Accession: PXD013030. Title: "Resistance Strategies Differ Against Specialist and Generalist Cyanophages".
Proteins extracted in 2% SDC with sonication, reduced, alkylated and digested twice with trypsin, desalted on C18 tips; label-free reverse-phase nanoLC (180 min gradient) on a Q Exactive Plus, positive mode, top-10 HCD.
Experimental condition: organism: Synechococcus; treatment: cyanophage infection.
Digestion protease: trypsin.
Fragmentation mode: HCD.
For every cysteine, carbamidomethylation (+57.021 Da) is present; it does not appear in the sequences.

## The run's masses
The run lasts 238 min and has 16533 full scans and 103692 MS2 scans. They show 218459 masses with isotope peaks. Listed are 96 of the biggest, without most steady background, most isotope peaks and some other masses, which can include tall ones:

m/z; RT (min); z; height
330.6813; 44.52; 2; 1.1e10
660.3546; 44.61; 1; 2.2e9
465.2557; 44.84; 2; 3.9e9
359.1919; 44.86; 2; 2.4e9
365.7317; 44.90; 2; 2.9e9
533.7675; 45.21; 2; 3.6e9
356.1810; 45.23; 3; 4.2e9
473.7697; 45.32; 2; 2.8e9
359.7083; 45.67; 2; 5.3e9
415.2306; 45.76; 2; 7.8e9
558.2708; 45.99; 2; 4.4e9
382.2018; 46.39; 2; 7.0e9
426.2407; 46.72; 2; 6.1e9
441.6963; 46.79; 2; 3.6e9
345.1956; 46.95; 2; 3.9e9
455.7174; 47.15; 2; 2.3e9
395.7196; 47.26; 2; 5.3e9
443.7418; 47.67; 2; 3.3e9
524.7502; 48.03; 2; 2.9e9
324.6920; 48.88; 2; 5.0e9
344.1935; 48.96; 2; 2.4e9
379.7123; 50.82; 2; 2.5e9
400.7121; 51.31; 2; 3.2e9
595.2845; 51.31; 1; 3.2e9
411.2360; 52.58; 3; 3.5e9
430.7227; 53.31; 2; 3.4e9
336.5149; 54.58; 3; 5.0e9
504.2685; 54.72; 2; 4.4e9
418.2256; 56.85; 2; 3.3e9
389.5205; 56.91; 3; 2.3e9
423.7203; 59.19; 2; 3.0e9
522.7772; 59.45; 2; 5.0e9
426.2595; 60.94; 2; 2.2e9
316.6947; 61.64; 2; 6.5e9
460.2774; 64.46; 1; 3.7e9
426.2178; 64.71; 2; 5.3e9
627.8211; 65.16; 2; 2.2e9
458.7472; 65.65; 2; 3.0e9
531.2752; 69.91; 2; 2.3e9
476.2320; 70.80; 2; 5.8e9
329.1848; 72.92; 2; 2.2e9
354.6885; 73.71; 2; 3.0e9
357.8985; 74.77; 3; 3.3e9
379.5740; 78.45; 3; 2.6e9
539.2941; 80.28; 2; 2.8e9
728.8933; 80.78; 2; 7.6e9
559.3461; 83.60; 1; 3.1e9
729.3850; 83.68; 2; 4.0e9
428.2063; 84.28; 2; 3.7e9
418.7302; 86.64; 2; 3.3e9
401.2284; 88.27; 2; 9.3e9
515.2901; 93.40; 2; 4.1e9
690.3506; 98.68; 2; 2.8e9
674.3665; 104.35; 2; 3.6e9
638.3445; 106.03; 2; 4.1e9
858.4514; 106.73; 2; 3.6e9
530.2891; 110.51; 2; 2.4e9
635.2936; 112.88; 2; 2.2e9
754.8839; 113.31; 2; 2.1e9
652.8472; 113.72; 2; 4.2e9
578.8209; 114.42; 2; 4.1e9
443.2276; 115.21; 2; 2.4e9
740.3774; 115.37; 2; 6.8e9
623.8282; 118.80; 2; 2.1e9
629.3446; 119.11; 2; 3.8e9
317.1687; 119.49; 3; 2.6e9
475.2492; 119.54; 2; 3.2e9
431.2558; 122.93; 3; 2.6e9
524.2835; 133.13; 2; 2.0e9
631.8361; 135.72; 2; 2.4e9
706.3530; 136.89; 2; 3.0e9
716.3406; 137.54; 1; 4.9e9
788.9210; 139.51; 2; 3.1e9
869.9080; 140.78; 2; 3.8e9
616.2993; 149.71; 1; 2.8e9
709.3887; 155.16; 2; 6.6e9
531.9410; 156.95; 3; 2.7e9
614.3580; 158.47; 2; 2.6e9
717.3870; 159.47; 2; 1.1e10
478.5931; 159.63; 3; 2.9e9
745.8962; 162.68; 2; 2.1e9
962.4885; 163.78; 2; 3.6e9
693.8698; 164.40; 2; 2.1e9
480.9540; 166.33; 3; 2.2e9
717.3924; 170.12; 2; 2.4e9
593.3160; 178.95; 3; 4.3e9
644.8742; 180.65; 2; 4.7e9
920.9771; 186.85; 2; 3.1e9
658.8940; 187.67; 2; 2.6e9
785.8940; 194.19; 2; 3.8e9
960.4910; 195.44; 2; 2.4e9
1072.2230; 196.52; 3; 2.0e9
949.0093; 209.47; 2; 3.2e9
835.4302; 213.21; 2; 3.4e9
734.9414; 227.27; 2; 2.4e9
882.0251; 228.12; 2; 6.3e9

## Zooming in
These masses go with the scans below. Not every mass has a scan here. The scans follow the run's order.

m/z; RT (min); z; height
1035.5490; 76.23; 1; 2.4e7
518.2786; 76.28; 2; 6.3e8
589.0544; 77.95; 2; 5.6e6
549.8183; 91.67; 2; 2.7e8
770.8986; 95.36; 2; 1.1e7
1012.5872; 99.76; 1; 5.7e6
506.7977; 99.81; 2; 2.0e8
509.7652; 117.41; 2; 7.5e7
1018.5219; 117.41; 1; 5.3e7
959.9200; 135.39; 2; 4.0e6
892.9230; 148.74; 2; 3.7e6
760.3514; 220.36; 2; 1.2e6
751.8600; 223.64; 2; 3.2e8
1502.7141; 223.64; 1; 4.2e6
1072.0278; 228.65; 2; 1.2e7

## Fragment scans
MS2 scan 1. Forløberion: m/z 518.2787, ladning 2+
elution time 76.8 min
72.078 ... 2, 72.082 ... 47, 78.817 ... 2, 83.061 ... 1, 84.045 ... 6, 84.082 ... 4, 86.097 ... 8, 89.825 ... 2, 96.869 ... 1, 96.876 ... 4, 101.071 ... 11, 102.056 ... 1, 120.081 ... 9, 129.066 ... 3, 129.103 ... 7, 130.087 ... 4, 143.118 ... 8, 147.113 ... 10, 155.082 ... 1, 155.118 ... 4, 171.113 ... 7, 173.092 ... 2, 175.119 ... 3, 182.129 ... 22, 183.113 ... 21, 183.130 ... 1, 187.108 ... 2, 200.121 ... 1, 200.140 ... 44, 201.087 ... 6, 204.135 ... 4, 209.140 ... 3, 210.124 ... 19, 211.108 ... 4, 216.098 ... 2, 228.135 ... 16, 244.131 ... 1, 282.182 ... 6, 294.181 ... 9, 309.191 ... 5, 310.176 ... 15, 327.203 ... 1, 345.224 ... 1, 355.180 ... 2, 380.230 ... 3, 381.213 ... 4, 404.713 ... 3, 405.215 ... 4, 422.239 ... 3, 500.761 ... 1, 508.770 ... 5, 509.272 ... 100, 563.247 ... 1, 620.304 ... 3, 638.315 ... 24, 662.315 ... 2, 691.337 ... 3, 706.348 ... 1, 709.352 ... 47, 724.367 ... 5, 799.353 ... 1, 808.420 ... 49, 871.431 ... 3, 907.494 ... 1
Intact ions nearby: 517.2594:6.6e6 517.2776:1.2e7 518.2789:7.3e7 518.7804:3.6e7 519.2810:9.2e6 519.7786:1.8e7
Peptide matches:
1. QVVAESQFK - 99%
Annotated peaks: 147.11 is y1, 294.18 is y2, 422.24 is y3, 509.27 is y4, 638.32 is y5, 709.35 is y6, 355.18 is y6++, 808.42 is y7, 404.71 is y7++, 907.49 is y8, 228.14 is b2, 327.20 is b3, 129.10 is y1-H2O, 130.09 is y1-NH3, 405.22 is y3-NH3, 620.30 is y5-H2O, 691.34 is y6-H2O, 210.12 is b2-H2O, 211.11 is b2-NH3, 309.19 is b3-H2O, 310.18 is b3-NH3, 380.23 is b4-H2O, 381.21 is b4-NH3, 724.37 is b7-H2O, 871.43 is b8-H2O, 101.07 is a1, 200.14 is a2, 143.12 is internal-VA-CO, 171.11 is internal-VA, 173.09 is internal-AE-CO, 201.09 is internal-AE, 216.10 is internal-SQ, 72.08 is V immonium, 84.05 is E-H2O immonium, 84.08 is K-NH3 immonium, 102.06 is E immonium, 120.08 is F immonium

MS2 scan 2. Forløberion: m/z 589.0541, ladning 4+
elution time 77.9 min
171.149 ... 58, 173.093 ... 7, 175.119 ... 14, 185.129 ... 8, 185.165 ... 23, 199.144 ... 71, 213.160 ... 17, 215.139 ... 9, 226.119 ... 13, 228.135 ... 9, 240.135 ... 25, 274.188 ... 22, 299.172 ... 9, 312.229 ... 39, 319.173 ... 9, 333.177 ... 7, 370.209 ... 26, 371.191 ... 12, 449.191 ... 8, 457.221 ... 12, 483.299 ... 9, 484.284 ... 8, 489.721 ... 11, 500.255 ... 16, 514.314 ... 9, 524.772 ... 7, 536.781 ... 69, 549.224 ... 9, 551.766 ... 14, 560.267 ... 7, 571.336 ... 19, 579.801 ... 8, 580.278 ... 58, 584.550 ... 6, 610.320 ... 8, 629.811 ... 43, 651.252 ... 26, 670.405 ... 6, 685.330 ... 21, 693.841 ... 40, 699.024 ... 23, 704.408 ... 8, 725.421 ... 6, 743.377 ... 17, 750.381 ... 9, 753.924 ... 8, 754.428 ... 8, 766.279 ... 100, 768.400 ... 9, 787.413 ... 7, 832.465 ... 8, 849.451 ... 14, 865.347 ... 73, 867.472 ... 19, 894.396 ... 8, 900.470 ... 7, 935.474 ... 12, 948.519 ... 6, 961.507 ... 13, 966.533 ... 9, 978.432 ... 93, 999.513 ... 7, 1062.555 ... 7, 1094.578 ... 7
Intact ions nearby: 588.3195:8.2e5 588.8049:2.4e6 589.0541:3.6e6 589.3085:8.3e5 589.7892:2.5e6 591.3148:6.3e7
Peptide matches:
1. EKPQVGEVVQVGPGKRN(+0.98)DDGSR with an M+1 precursor - 60%
2. none of these - 40%
Annotated peaks: 175.12 is y1, 319.17 is y3, 549.22 is y5, 551.77 is y10++, 580.28 is y11++, 629.81 is y12++, 693.84 is y13++, 743.38 is y14++, 935.47 is y18++, 999.51 is y19++, 500.26 is y19++++, 699.02 is y20+++, 768.40 is b7, 966.53 is b9, 1094.58 is b10, 685.33 is y13-NH3++, 240.14 is b2-H2O, 750.38 is b7-H2O, 849.45 is b8-H2O, 948.52 is b9-H2O, 584.55 is precursor-NH3++++, 610.32 is internal-PQVGEV

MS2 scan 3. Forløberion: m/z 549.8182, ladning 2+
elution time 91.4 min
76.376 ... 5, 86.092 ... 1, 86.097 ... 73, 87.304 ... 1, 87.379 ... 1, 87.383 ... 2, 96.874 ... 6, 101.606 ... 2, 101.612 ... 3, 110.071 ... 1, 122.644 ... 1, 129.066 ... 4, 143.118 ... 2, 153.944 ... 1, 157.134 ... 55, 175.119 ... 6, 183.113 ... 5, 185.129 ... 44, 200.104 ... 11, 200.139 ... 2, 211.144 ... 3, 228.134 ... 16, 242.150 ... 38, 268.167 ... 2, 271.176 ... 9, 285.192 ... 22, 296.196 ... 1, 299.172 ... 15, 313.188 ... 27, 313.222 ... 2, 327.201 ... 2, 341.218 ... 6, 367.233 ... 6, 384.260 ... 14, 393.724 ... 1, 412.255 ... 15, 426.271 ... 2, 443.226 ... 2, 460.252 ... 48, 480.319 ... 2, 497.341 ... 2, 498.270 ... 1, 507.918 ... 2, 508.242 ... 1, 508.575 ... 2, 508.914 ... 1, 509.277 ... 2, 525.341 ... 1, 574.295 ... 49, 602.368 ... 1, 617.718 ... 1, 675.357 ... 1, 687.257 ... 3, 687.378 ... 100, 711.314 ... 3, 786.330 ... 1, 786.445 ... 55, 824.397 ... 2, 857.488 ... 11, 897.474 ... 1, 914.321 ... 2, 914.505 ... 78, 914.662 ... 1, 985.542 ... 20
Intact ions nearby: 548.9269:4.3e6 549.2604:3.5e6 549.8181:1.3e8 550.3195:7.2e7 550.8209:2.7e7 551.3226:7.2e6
Peptide matches:
1. LAGAVLNPSTR - 99%
Annotated peaks: 175.12 is y1, 460.25 is y4, 574.30 is y5, 687.38 is y6, 786.45 is y7, 393.72 is y7++, 857.49 is y8, 914.51 is y9, 985.54 is y10, 185.13 is b2, 242.15 is b3, 313.19 is b4, 412.26 is b5, 525.34 is b6, 443.23 is y4-NH3, 897.47 is y9-NH3, 157.13 is a2, 285.19 is a4, 384.26 is a5, 497.34 is a6, 129.07 is internal-AG, 200.10 is internal-AGA, 200.14 is internal-LN-CO, 228.13 is internal-LN, 299.17 is internal-AGAV, 327.20 is internal-VLN, 341.22 is internal-GAVL, 86.10 is L/I immonium

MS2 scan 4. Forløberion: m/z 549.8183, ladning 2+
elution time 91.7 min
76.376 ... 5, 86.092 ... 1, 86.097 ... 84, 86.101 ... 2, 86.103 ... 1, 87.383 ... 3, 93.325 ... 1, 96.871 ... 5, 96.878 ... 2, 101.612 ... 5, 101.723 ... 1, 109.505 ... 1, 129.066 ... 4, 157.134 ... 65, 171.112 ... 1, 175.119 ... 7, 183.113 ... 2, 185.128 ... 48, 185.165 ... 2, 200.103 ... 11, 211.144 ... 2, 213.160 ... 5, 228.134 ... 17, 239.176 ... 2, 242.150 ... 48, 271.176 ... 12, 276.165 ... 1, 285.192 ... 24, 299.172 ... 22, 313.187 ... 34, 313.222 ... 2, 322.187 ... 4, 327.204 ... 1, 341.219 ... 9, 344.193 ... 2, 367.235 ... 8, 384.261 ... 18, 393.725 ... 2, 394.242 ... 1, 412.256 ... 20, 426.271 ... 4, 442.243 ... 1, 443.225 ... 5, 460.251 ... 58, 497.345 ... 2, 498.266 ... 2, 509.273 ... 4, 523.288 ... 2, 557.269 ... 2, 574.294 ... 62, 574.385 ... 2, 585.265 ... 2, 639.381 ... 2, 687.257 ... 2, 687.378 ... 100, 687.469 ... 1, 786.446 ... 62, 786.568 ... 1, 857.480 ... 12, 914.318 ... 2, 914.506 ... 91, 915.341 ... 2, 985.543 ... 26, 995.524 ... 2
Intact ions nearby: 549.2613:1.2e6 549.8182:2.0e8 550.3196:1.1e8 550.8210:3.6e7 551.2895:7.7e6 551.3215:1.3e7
Same precursor as scan 3 and at about the same time. Recurring here: scan 3's y4, y5, y6, y7, y7++, y8, y9 and y10.
Peptide matches:
1. LAGAVLNPSTR - 99%
Annotated peaks: 175.12 is y1, 276.17 is y2, 460.25 is y4, 574.29 is y5, 687.38 is y6, 344.19 is y6++, 786.45 is y7, 393.73 is y7++, 857.48 is y8, 914.51 is y9, 985.54 is y10, 185.13 is b2, 242.15 is b3, 313.19 is b4, 412.26 is b5, 639.38 is b7, 442.24 is y4-H2O, 443.23 is y4-NH3, 557.27 is y5-NH3, 394.24 is b5-H2O, 157.13 is a2, 285.19 is a4, 384.26 is a5, 129.07 is internal-AG, 171.11 is internal-AV, 185.17 is internal-VL-CO, 200.10 is internal-AGA, 213.16 is internal-VL, 228.13 is internal-LN, 299.17 is internal-AGAV, 327.20 is internal-VLN, 341.22 is internal-GAVL, 86.10 is L/I immonium

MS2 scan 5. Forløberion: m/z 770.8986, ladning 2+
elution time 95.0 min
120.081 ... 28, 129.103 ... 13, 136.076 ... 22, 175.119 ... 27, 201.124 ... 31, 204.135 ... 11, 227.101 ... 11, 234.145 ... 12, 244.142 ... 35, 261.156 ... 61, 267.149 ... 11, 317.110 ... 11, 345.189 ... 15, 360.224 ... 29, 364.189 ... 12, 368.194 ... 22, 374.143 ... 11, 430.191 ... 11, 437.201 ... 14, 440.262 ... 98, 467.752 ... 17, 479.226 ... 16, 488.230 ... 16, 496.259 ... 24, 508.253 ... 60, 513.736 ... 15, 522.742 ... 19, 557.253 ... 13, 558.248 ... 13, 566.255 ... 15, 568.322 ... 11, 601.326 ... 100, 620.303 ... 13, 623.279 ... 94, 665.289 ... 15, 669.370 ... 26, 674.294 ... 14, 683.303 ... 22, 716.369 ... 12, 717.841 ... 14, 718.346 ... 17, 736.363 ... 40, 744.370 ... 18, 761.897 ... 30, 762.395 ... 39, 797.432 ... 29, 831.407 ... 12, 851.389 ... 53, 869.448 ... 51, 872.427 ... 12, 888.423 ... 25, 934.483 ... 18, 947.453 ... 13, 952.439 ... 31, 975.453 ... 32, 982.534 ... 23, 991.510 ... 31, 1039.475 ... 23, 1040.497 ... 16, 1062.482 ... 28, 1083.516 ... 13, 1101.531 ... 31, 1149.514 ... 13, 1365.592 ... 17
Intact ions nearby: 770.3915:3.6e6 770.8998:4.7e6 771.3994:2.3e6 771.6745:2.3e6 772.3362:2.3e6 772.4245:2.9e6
Peptide matches:
1. (-17.03)-QVEPLGHQTQPPAR - 99%
Annotated peaks: 175.12 is y1, 440.26 is y4, 568.32 is y5, 669.37 is y6, 797.43 is y7, 934.48 is y8, 467.75 is y8++, 991.51 is y9, 496.26 is y9++, 601.33 is y11++, 437.20 is b4, 744.37 is b7, 872.43 is b8, 1101.53 is b10, 1083.52 is b10-H2O, 716.37 is a7, 761.90 is precursor-H2O++, 762.40 is precursor-H2O++ iso1

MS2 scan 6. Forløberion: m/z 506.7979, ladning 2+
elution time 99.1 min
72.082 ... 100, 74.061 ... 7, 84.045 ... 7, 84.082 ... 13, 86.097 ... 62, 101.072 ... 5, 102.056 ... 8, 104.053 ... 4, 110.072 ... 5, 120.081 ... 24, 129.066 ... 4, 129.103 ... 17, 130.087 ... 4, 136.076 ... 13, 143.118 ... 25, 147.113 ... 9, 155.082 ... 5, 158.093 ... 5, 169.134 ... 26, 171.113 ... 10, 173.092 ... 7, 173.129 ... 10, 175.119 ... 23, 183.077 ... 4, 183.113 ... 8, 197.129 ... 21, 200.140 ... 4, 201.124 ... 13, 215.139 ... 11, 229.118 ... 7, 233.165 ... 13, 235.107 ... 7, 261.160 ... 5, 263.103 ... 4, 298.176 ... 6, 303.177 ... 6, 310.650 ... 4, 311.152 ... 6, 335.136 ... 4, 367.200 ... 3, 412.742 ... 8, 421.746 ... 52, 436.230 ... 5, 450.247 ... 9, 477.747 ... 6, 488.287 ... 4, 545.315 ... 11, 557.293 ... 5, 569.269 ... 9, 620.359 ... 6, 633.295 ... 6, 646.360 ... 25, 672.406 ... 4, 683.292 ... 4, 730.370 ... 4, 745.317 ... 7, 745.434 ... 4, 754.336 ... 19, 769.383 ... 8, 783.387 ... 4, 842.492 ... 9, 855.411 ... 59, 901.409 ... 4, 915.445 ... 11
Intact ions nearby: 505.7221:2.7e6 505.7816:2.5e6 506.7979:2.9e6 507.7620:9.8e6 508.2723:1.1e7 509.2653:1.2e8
Peptide matches:
1. AVPVTPAVMK - 99%
Annotated peaks: 147.11 is y1, 545.32 is y5, 646.36 is y6, 745.43 is y7, 842.49 is y8, 421.75 is y8++, 171.11 is b2, 129.10 is y1-H2O, 130.09 is y1-NH3, 412.74 is y8-H2O++, 143.12 is a2, 298.18 is internal-PVT, 72.08 is V immonium, 74.06 is T immonium, 84.08 is K-NH3 immonium, 104.05 is M immonium

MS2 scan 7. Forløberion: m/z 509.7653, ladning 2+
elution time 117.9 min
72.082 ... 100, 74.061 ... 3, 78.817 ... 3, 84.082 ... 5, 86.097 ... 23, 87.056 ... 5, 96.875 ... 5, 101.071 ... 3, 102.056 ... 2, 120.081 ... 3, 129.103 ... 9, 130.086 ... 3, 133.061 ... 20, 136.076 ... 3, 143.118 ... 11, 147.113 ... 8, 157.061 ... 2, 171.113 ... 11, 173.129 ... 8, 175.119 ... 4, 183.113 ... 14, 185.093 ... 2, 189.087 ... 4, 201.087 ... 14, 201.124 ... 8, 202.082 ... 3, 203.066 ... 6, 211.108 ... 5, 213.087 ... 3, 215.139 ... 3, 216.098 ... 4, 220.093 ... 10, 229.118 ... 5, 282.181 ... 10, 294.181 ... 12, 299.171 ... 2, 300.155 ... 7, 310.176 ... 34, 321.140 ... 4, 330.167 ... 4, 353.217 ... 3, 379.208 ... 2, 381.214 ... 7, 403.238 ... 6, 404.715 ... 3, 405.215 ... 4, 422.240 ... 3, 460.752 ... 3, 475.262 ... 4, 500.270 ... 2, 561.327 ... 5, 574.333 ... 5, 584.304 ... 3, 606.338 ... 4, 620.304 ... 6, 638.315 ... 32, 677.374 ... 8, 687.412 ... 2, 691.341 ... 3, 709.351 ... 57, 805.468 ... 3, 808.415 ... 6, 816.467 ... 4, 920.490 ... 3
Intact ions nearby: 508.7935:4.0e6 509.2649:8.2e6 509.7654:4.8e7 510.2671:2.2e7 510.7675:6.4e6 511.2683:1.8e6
Relative to scan 1, this peptide measures about 17.03 Da lighter. The peaks in common include scan 1's y1, y2, y3, y5, y6, y7 and y7++. Moved by the same mass: scan 1's b2 to 211.11, b3 to 310.18.
Peptide matches:
1. (-17.03)-QVVAESQFK - 99%
Annotated peaks: 147.11 is y1, 294.18 is y2, 422.24 is y3, 638.32 is y5, 709.35 is y6, 808.42 is y7, 404.72 is y7++, 211.11 is b2, 310.18 is b3, 381.21 is b4, 129.10 is y1-H2O, 130.09 is y1-NH3, 405.22 is y3-NH3, 620.30 is y5-H2O, 691.34 is y6-H2O, 183.11 is a2, 282.18 is a3, 353.22 is a4, 143.12 is internal-VA-CO, 171.11 is internal-VA, 201.09 is internal-AE, 216.10 is internal-SQ, 300.16 is internal-VAE, 72.08 is V immonium, 84.08 is K-NH3 immonium, 101.07 is Q immonium, 102.06 is E immonium, 120.08 is F immonium

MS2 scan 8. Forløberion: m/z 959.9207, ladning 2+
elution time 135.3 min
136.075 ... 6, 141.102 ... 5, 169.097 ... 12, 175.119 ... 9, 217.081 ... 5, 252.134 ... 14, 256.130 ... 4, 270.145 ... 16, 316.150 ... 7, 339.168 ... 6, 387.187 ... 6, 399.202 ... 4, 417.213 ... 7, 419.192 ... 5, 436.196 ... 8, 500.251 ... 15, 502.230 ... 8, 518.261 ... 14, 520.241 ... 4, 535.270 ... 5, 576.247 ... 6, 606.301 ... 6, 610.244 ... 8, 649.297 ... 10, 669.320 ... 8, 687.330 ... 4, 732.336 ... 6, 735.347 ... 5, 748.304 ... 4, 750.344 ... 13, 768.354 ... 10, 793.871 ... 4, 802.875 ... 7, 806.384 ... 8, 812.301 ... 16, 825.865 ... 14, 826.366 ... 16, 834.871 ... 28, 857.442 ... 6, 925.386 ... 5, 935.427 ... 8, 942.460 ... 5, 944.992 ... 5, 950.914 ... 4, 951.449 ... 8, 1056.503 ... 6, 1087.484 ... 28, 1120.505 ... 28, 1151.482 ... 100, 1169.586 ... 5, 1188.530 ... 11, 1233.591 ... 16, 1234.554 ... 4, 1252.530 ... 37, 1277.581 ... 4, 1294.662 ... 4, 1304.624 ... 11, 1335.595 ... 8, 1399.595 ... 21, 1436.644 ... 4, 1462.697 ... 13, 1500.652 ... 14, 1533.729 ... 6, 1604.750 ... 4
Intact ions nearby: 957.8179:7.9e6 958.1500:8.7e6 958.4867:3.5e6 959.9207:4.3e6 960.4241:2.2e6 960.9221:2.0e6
Peptide matches:
1. YSPATFTPEISDQM(+15.99)CR - 99%
Annotated peaks: 175.12 is y1, 610.24 is y4, 812.30 is y6, 925.39 is y7, 1151.48 is y9, 576.25 is y9++, 1252.53 is y10, 1399.60 is y11, 1500.65 is y12, 834.87 is y14++, 419.19 is b4, 520.24 is b5, 768.35 is b7, 748.30 is y6-CH4SO, 1087.48 is y9-CH4SO, 1188.53 is y10-CH4SO, 1335.60 is y11-CH4SO, 1436.64 is y12-CH4SO, 802.88 is y14-CH4SO++, 825.87 is y14-H2O++, 826.37 is y14-NH3++, 502.23 is b5-H2O, 649.30 is b6-H2O, 750.34 is b7-H2O, 950.91 is precursor-H2O++, 141.10 is internal-PA-CO, 169.10 is internal-PA, 252.13 is internal-PAT-H2O, 256.13 is internal-SPA, 270.15 is internal-PAT, 417.21 is internal-PATF, 518.26 is internal-PATFT, 136.08 is Y immonium
Likely also present: SEVAAGTALGQEAEAVM(+15.99)NR [z=2] - 217.08 is b2, 316.15 is b3, 387.19 is b4, 436.20 is y3, 535.27 is y4, 606.30 is y5, 687.33 is b8, 735.35 is y6, 806.38 is y7, 935.43 is y8, 1120.51 is y10, 1233.59 is y11, 1304.62 is y12, 1462.70 is y14, 1533.73 is y15

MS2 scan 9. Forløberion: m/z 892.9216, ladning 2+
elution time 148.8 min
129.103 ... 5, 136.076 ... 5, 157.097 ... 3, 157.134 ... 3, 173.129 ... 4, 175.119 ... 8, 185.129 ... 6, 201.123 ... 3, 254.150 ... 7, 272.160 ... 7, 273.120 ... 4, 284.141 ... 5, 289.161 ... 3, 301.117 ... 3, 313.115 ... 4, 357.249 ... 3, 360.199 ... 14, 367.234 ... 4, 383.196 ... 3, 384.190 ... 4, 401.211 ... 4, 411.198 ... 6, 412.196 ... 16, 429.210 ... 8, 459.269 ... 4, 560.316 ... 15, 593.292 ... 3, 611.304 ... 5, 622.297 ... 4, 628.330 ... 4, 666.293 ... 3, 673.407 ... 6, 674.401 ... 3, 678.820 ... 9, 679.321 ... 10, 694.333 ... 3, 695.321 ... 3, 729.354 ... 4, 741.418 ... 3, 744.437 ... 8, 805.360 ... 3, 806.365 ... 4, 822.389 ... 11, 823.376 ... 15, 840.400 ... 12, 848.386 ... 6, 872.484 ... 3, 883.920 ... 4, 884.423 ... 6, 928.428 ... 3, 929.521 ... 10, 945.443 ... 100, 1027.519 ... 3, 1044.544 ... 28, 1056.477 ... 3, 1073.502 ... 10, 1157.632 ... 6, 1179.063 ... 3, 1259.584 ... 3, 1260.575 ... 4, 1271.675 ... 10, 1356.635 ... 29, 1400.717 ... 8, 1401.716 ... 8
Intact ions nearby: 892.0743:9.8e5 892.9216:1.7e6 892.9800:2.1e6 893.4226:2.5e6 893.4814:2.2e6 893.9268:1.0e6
Peptide matches:
1. GVGNTPWQPPESSWSR - 99%
Annotated peaks: 175.12 is y1, 622.30 is y5, 848.39 is y7, 945.44 is y8, 1073.50 is y9, 1259.58 is y10, 1356.64 is y11, 678.82 is y11++, 157.10 is b2, 429.21 is b5, 840.40 is b8, 1056.48 is y9-NH3, 806.37 is y14-NH3++, 411.20 is b5-H2O, 694.33 is b7-H2O, 695.32 is b7-NH3, 822.39 is b8-H2O, 823.38 is b8-NH3, 129.10 is a2, 401.21 is a5, 883.92 is precursor-H2O++, 273.12 is internal-GNT, 284.14 is internal-PW, 412.20 is internal-PWQ, 679.32 is y11++ iso1, 884.42 is precursor-H2O++ iso1

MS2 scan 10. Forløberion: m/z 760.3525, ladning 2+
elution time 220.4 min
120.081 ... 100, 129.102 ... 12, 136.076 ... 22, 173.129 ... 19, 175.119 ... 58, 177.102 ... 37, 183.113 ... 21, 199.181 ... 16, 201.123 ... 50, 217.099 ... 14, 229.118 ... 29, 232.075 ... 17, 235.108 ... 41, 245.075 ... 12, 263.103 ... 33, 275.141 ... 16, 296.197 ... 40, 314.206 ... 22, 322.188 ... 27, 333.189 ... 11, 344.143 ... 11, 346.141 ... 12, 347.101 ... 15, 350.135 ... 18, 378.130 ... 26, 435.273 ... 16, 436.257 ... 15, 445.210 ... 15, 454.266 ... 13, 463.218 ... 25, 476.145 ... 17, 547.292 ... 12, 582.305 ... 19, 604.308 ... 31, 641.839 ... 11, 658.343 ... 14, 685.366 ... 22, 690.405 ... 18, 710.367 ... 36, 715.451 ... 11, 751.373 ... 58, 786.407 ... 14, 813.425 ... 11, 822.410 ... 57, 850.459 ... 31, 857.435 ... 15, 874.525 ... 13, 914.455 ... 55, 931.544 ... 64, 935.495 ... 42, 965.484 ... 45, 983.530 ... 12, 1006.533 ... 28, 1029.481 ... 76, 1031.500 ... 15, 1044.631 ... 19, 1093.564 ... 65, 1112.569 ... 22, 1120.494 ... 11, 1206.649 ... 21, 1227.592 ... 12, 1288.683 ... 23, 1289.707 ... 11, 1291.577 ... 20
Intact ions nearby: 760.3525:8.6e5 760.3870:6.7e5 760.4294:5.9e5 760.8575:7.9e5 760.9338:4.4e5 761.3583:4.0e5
Peptide matches:
1. LDN(+0.98)FDGFQM(+15.99)LFR - 99%
Annotated peaks: 175.12 is y1, 322.19 is y2, 435.27 is y3, 582.31 is y4, 710.37 is y5, 857.44 is y6, 914.46 is y7, 1029.48 is y8, 1291.58 is y10, 229.12 is b2, 344.14 is b3, 850.46 is y7-CH4SO, 965.48 is y8-CH4SO, 201.12 is a2, 378.13 is internal-DN(+0.98)F, 120.08 is F immonium

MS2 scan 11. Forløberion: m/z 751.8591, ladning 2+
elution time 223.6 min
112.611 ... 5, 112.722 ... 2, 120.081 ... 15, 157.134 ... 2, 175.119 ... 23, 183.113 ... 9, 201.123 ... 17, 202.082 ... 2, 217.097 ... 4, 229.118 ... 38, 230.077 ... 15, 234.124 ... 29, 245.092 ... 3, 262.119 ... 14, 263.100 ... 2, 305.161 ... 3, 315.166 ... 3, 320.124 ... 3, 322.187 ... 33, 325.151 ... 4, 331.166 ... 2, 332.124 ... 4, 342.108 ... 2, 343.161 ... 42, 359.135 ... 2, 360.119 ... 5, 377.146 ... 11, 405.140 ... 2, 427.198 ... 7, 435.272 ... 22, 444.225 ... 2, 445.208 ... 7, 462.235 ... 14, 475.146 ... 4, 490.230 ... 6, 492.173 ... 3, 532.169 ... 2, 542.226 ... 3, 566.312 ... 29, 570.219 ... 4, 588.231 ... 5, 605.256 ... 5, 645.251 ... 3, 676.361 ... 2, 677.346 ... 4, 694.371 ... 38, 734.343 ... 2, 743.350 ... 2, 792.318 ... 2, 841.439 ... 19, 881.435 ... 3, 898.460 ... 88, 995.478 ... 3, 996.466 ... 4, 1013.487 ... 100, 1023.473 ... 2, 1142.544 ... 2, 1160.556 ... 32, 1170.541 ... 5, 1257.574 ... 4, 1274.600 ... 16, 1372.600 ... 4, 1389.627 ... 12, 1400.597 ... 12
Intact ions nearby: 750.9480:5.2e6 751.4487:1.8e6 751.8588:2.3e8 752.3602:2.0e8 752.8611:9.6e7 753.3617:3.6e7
Relative to scan 10, this peptide measures about 16.99 Da lighter. Recurring here: scan 10's b2, y1, y2 and y3. Moved by the same mass: scan 10's y10 to 1274.60.
Peptide matches:
1. LDNFDGFQMLFR - 99%
Annotated peaks: 175.12 is y1, 322.19 is y2, 435.27 is y3, 566.31 is y4, 694.37 is y5, 841.44 is y6, 898.46 is y7, 1013.49 is y8, 1160.56 is y9, 1274.60 is y10, 1389.63 is y11, 229.12 is b2, 343.16 is b3, 490.23 is b4, 605.26 is b5, 305.16 is y2-NH3, 677.35 is y5-NH3, 881.44 is y7-NH3, 995.48 is y8-H2O, 996.47 is y8-NH3, 1142.54 is y9-H2O, 1257.57 is y10-NH3, 1372.60 is y11-NH3, 325.15 is b3-H2O, 588.23 is b5-NH3, 645.25 is b6-NH3, 792.32 is b7-NH3, 201.12 is a2, 315.17 is a3, 462.24 is a4, 743.35 is precursor-NH3++, 202.08 is internal-DN-CO, 230.08 is internal-DN, 234.12 is internal-NF-CO, 262.12 is internal-NF, 320.12 is internal-FDG, 377.15 is internal-DNF, 492.17 is internal-DNFD, 120.08 is F immonium

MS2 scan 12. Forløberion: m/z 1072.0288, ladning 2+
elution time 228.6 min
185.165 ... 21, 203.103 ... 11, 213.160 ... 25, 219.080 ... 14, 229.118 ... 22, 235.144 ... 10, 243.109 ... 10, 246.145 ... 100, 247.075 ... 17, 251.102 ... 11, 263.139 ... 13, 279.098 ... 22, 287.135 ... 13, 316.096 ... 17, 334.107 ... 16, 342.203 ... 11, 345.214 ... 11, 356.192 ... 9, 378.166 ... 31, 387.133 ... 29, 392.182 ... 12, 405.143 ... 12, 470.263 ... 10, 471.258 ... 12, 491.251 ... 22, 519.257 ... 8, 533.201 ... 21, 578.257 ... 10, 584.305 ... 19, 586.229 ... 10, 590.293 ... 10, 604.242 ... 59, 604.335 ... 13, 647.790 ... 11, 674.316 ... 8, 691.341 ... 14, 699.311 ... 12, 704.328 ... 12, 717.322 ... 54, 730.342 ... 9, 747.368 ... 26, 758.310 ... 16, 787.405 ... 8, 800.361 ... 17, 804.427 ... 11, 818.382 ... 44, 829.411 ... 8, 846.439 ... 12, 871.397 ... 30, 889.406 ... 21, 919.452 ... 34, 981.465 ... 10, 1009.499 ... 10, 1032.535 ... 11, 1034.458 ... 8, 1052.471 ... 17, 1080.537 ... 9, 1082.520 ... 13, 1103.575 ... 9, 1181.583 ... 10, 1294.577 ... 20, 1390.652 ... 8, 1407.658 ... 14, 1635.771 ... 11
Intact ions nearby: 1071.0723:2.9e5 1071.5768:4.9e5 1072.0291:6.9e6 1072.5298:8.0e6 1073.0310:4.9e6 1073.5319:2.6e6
Peptide matches:
1. DMSAQALTAYNQLLDYVIN - 99%
Annotated peaks: 246.15 is y2, 345.21 is y3, 247.08 is b2, 334.11 is b3, 405.14 is b4, 533.20 is b5, 604.24 is b6, 717.32 is b7, 889.41 is b9, 1052.47 is b10, 1294.58 is b12, 1407.66 is b13, 1635.77 is b15, 229.12 is y2-NH3, 491.25 is y4-NH3, 316.10 is b3-H2O, 387.13 is b4-H2O, 586.23 is b6-H2O, 699.31 is b7-H2O, 800.36 is b8-H2O, 871.40 is b9-H2O, 1034.46 is b10-H2O, 219.08 is a2, 185.17 is internal-VI-CO, 213.16 is internal-VI, 235.14 is internal-YV-CO, 243.11 is internal-NQ, 251.10 is internal-DY-CO, 263.14 is internal-YV, 279.10 is internal-DY, 287.14 is internal-SAQ, 342.20 is internal-LLD, 356.19 is internal-NQL, 378.17 is internal-DYV, 392.18 is internal-LDY, 470.26 is internal-QLLD, 519.26 is internal-YNQL

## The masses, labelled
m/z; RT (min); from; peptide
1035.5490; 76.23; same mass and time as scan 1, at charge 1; QVVAESQFK
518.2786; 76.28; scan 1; QVVAESQFK
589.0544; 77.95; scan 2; EKPQVGEVVQVGPGKRN(+0.98)DDGSR with an M+1 precursor (uncertain)
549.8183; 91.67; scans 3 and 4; LAGAVLNPSTR
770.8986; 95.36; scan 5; (-17.03)-QVEPLGHQTQPPAR
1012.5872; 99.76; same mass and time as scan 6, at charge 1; AVPVTPAVMK
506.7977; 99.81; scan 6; AVPVTPAVMK
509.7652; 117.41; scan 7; (-17.03)-QVVAESQFK
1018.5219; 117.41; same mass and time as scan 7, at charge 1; (-17.03)-QVVAESQFK
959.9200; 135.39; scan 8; YSPATFTPEISDQM(+15.99)CR
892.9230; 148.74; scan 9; GVGNTPWQPPESSWSR
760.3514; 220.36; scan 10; LDN(+0.98)FDGFQM(+15.99)LFR
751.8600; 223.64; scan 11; LDNFDGFQMLFR
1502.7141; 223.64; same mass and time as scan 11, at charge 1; LDNFDGFQMLFR
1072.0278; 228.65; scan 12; DMSAQALTAYNQLLDYVIN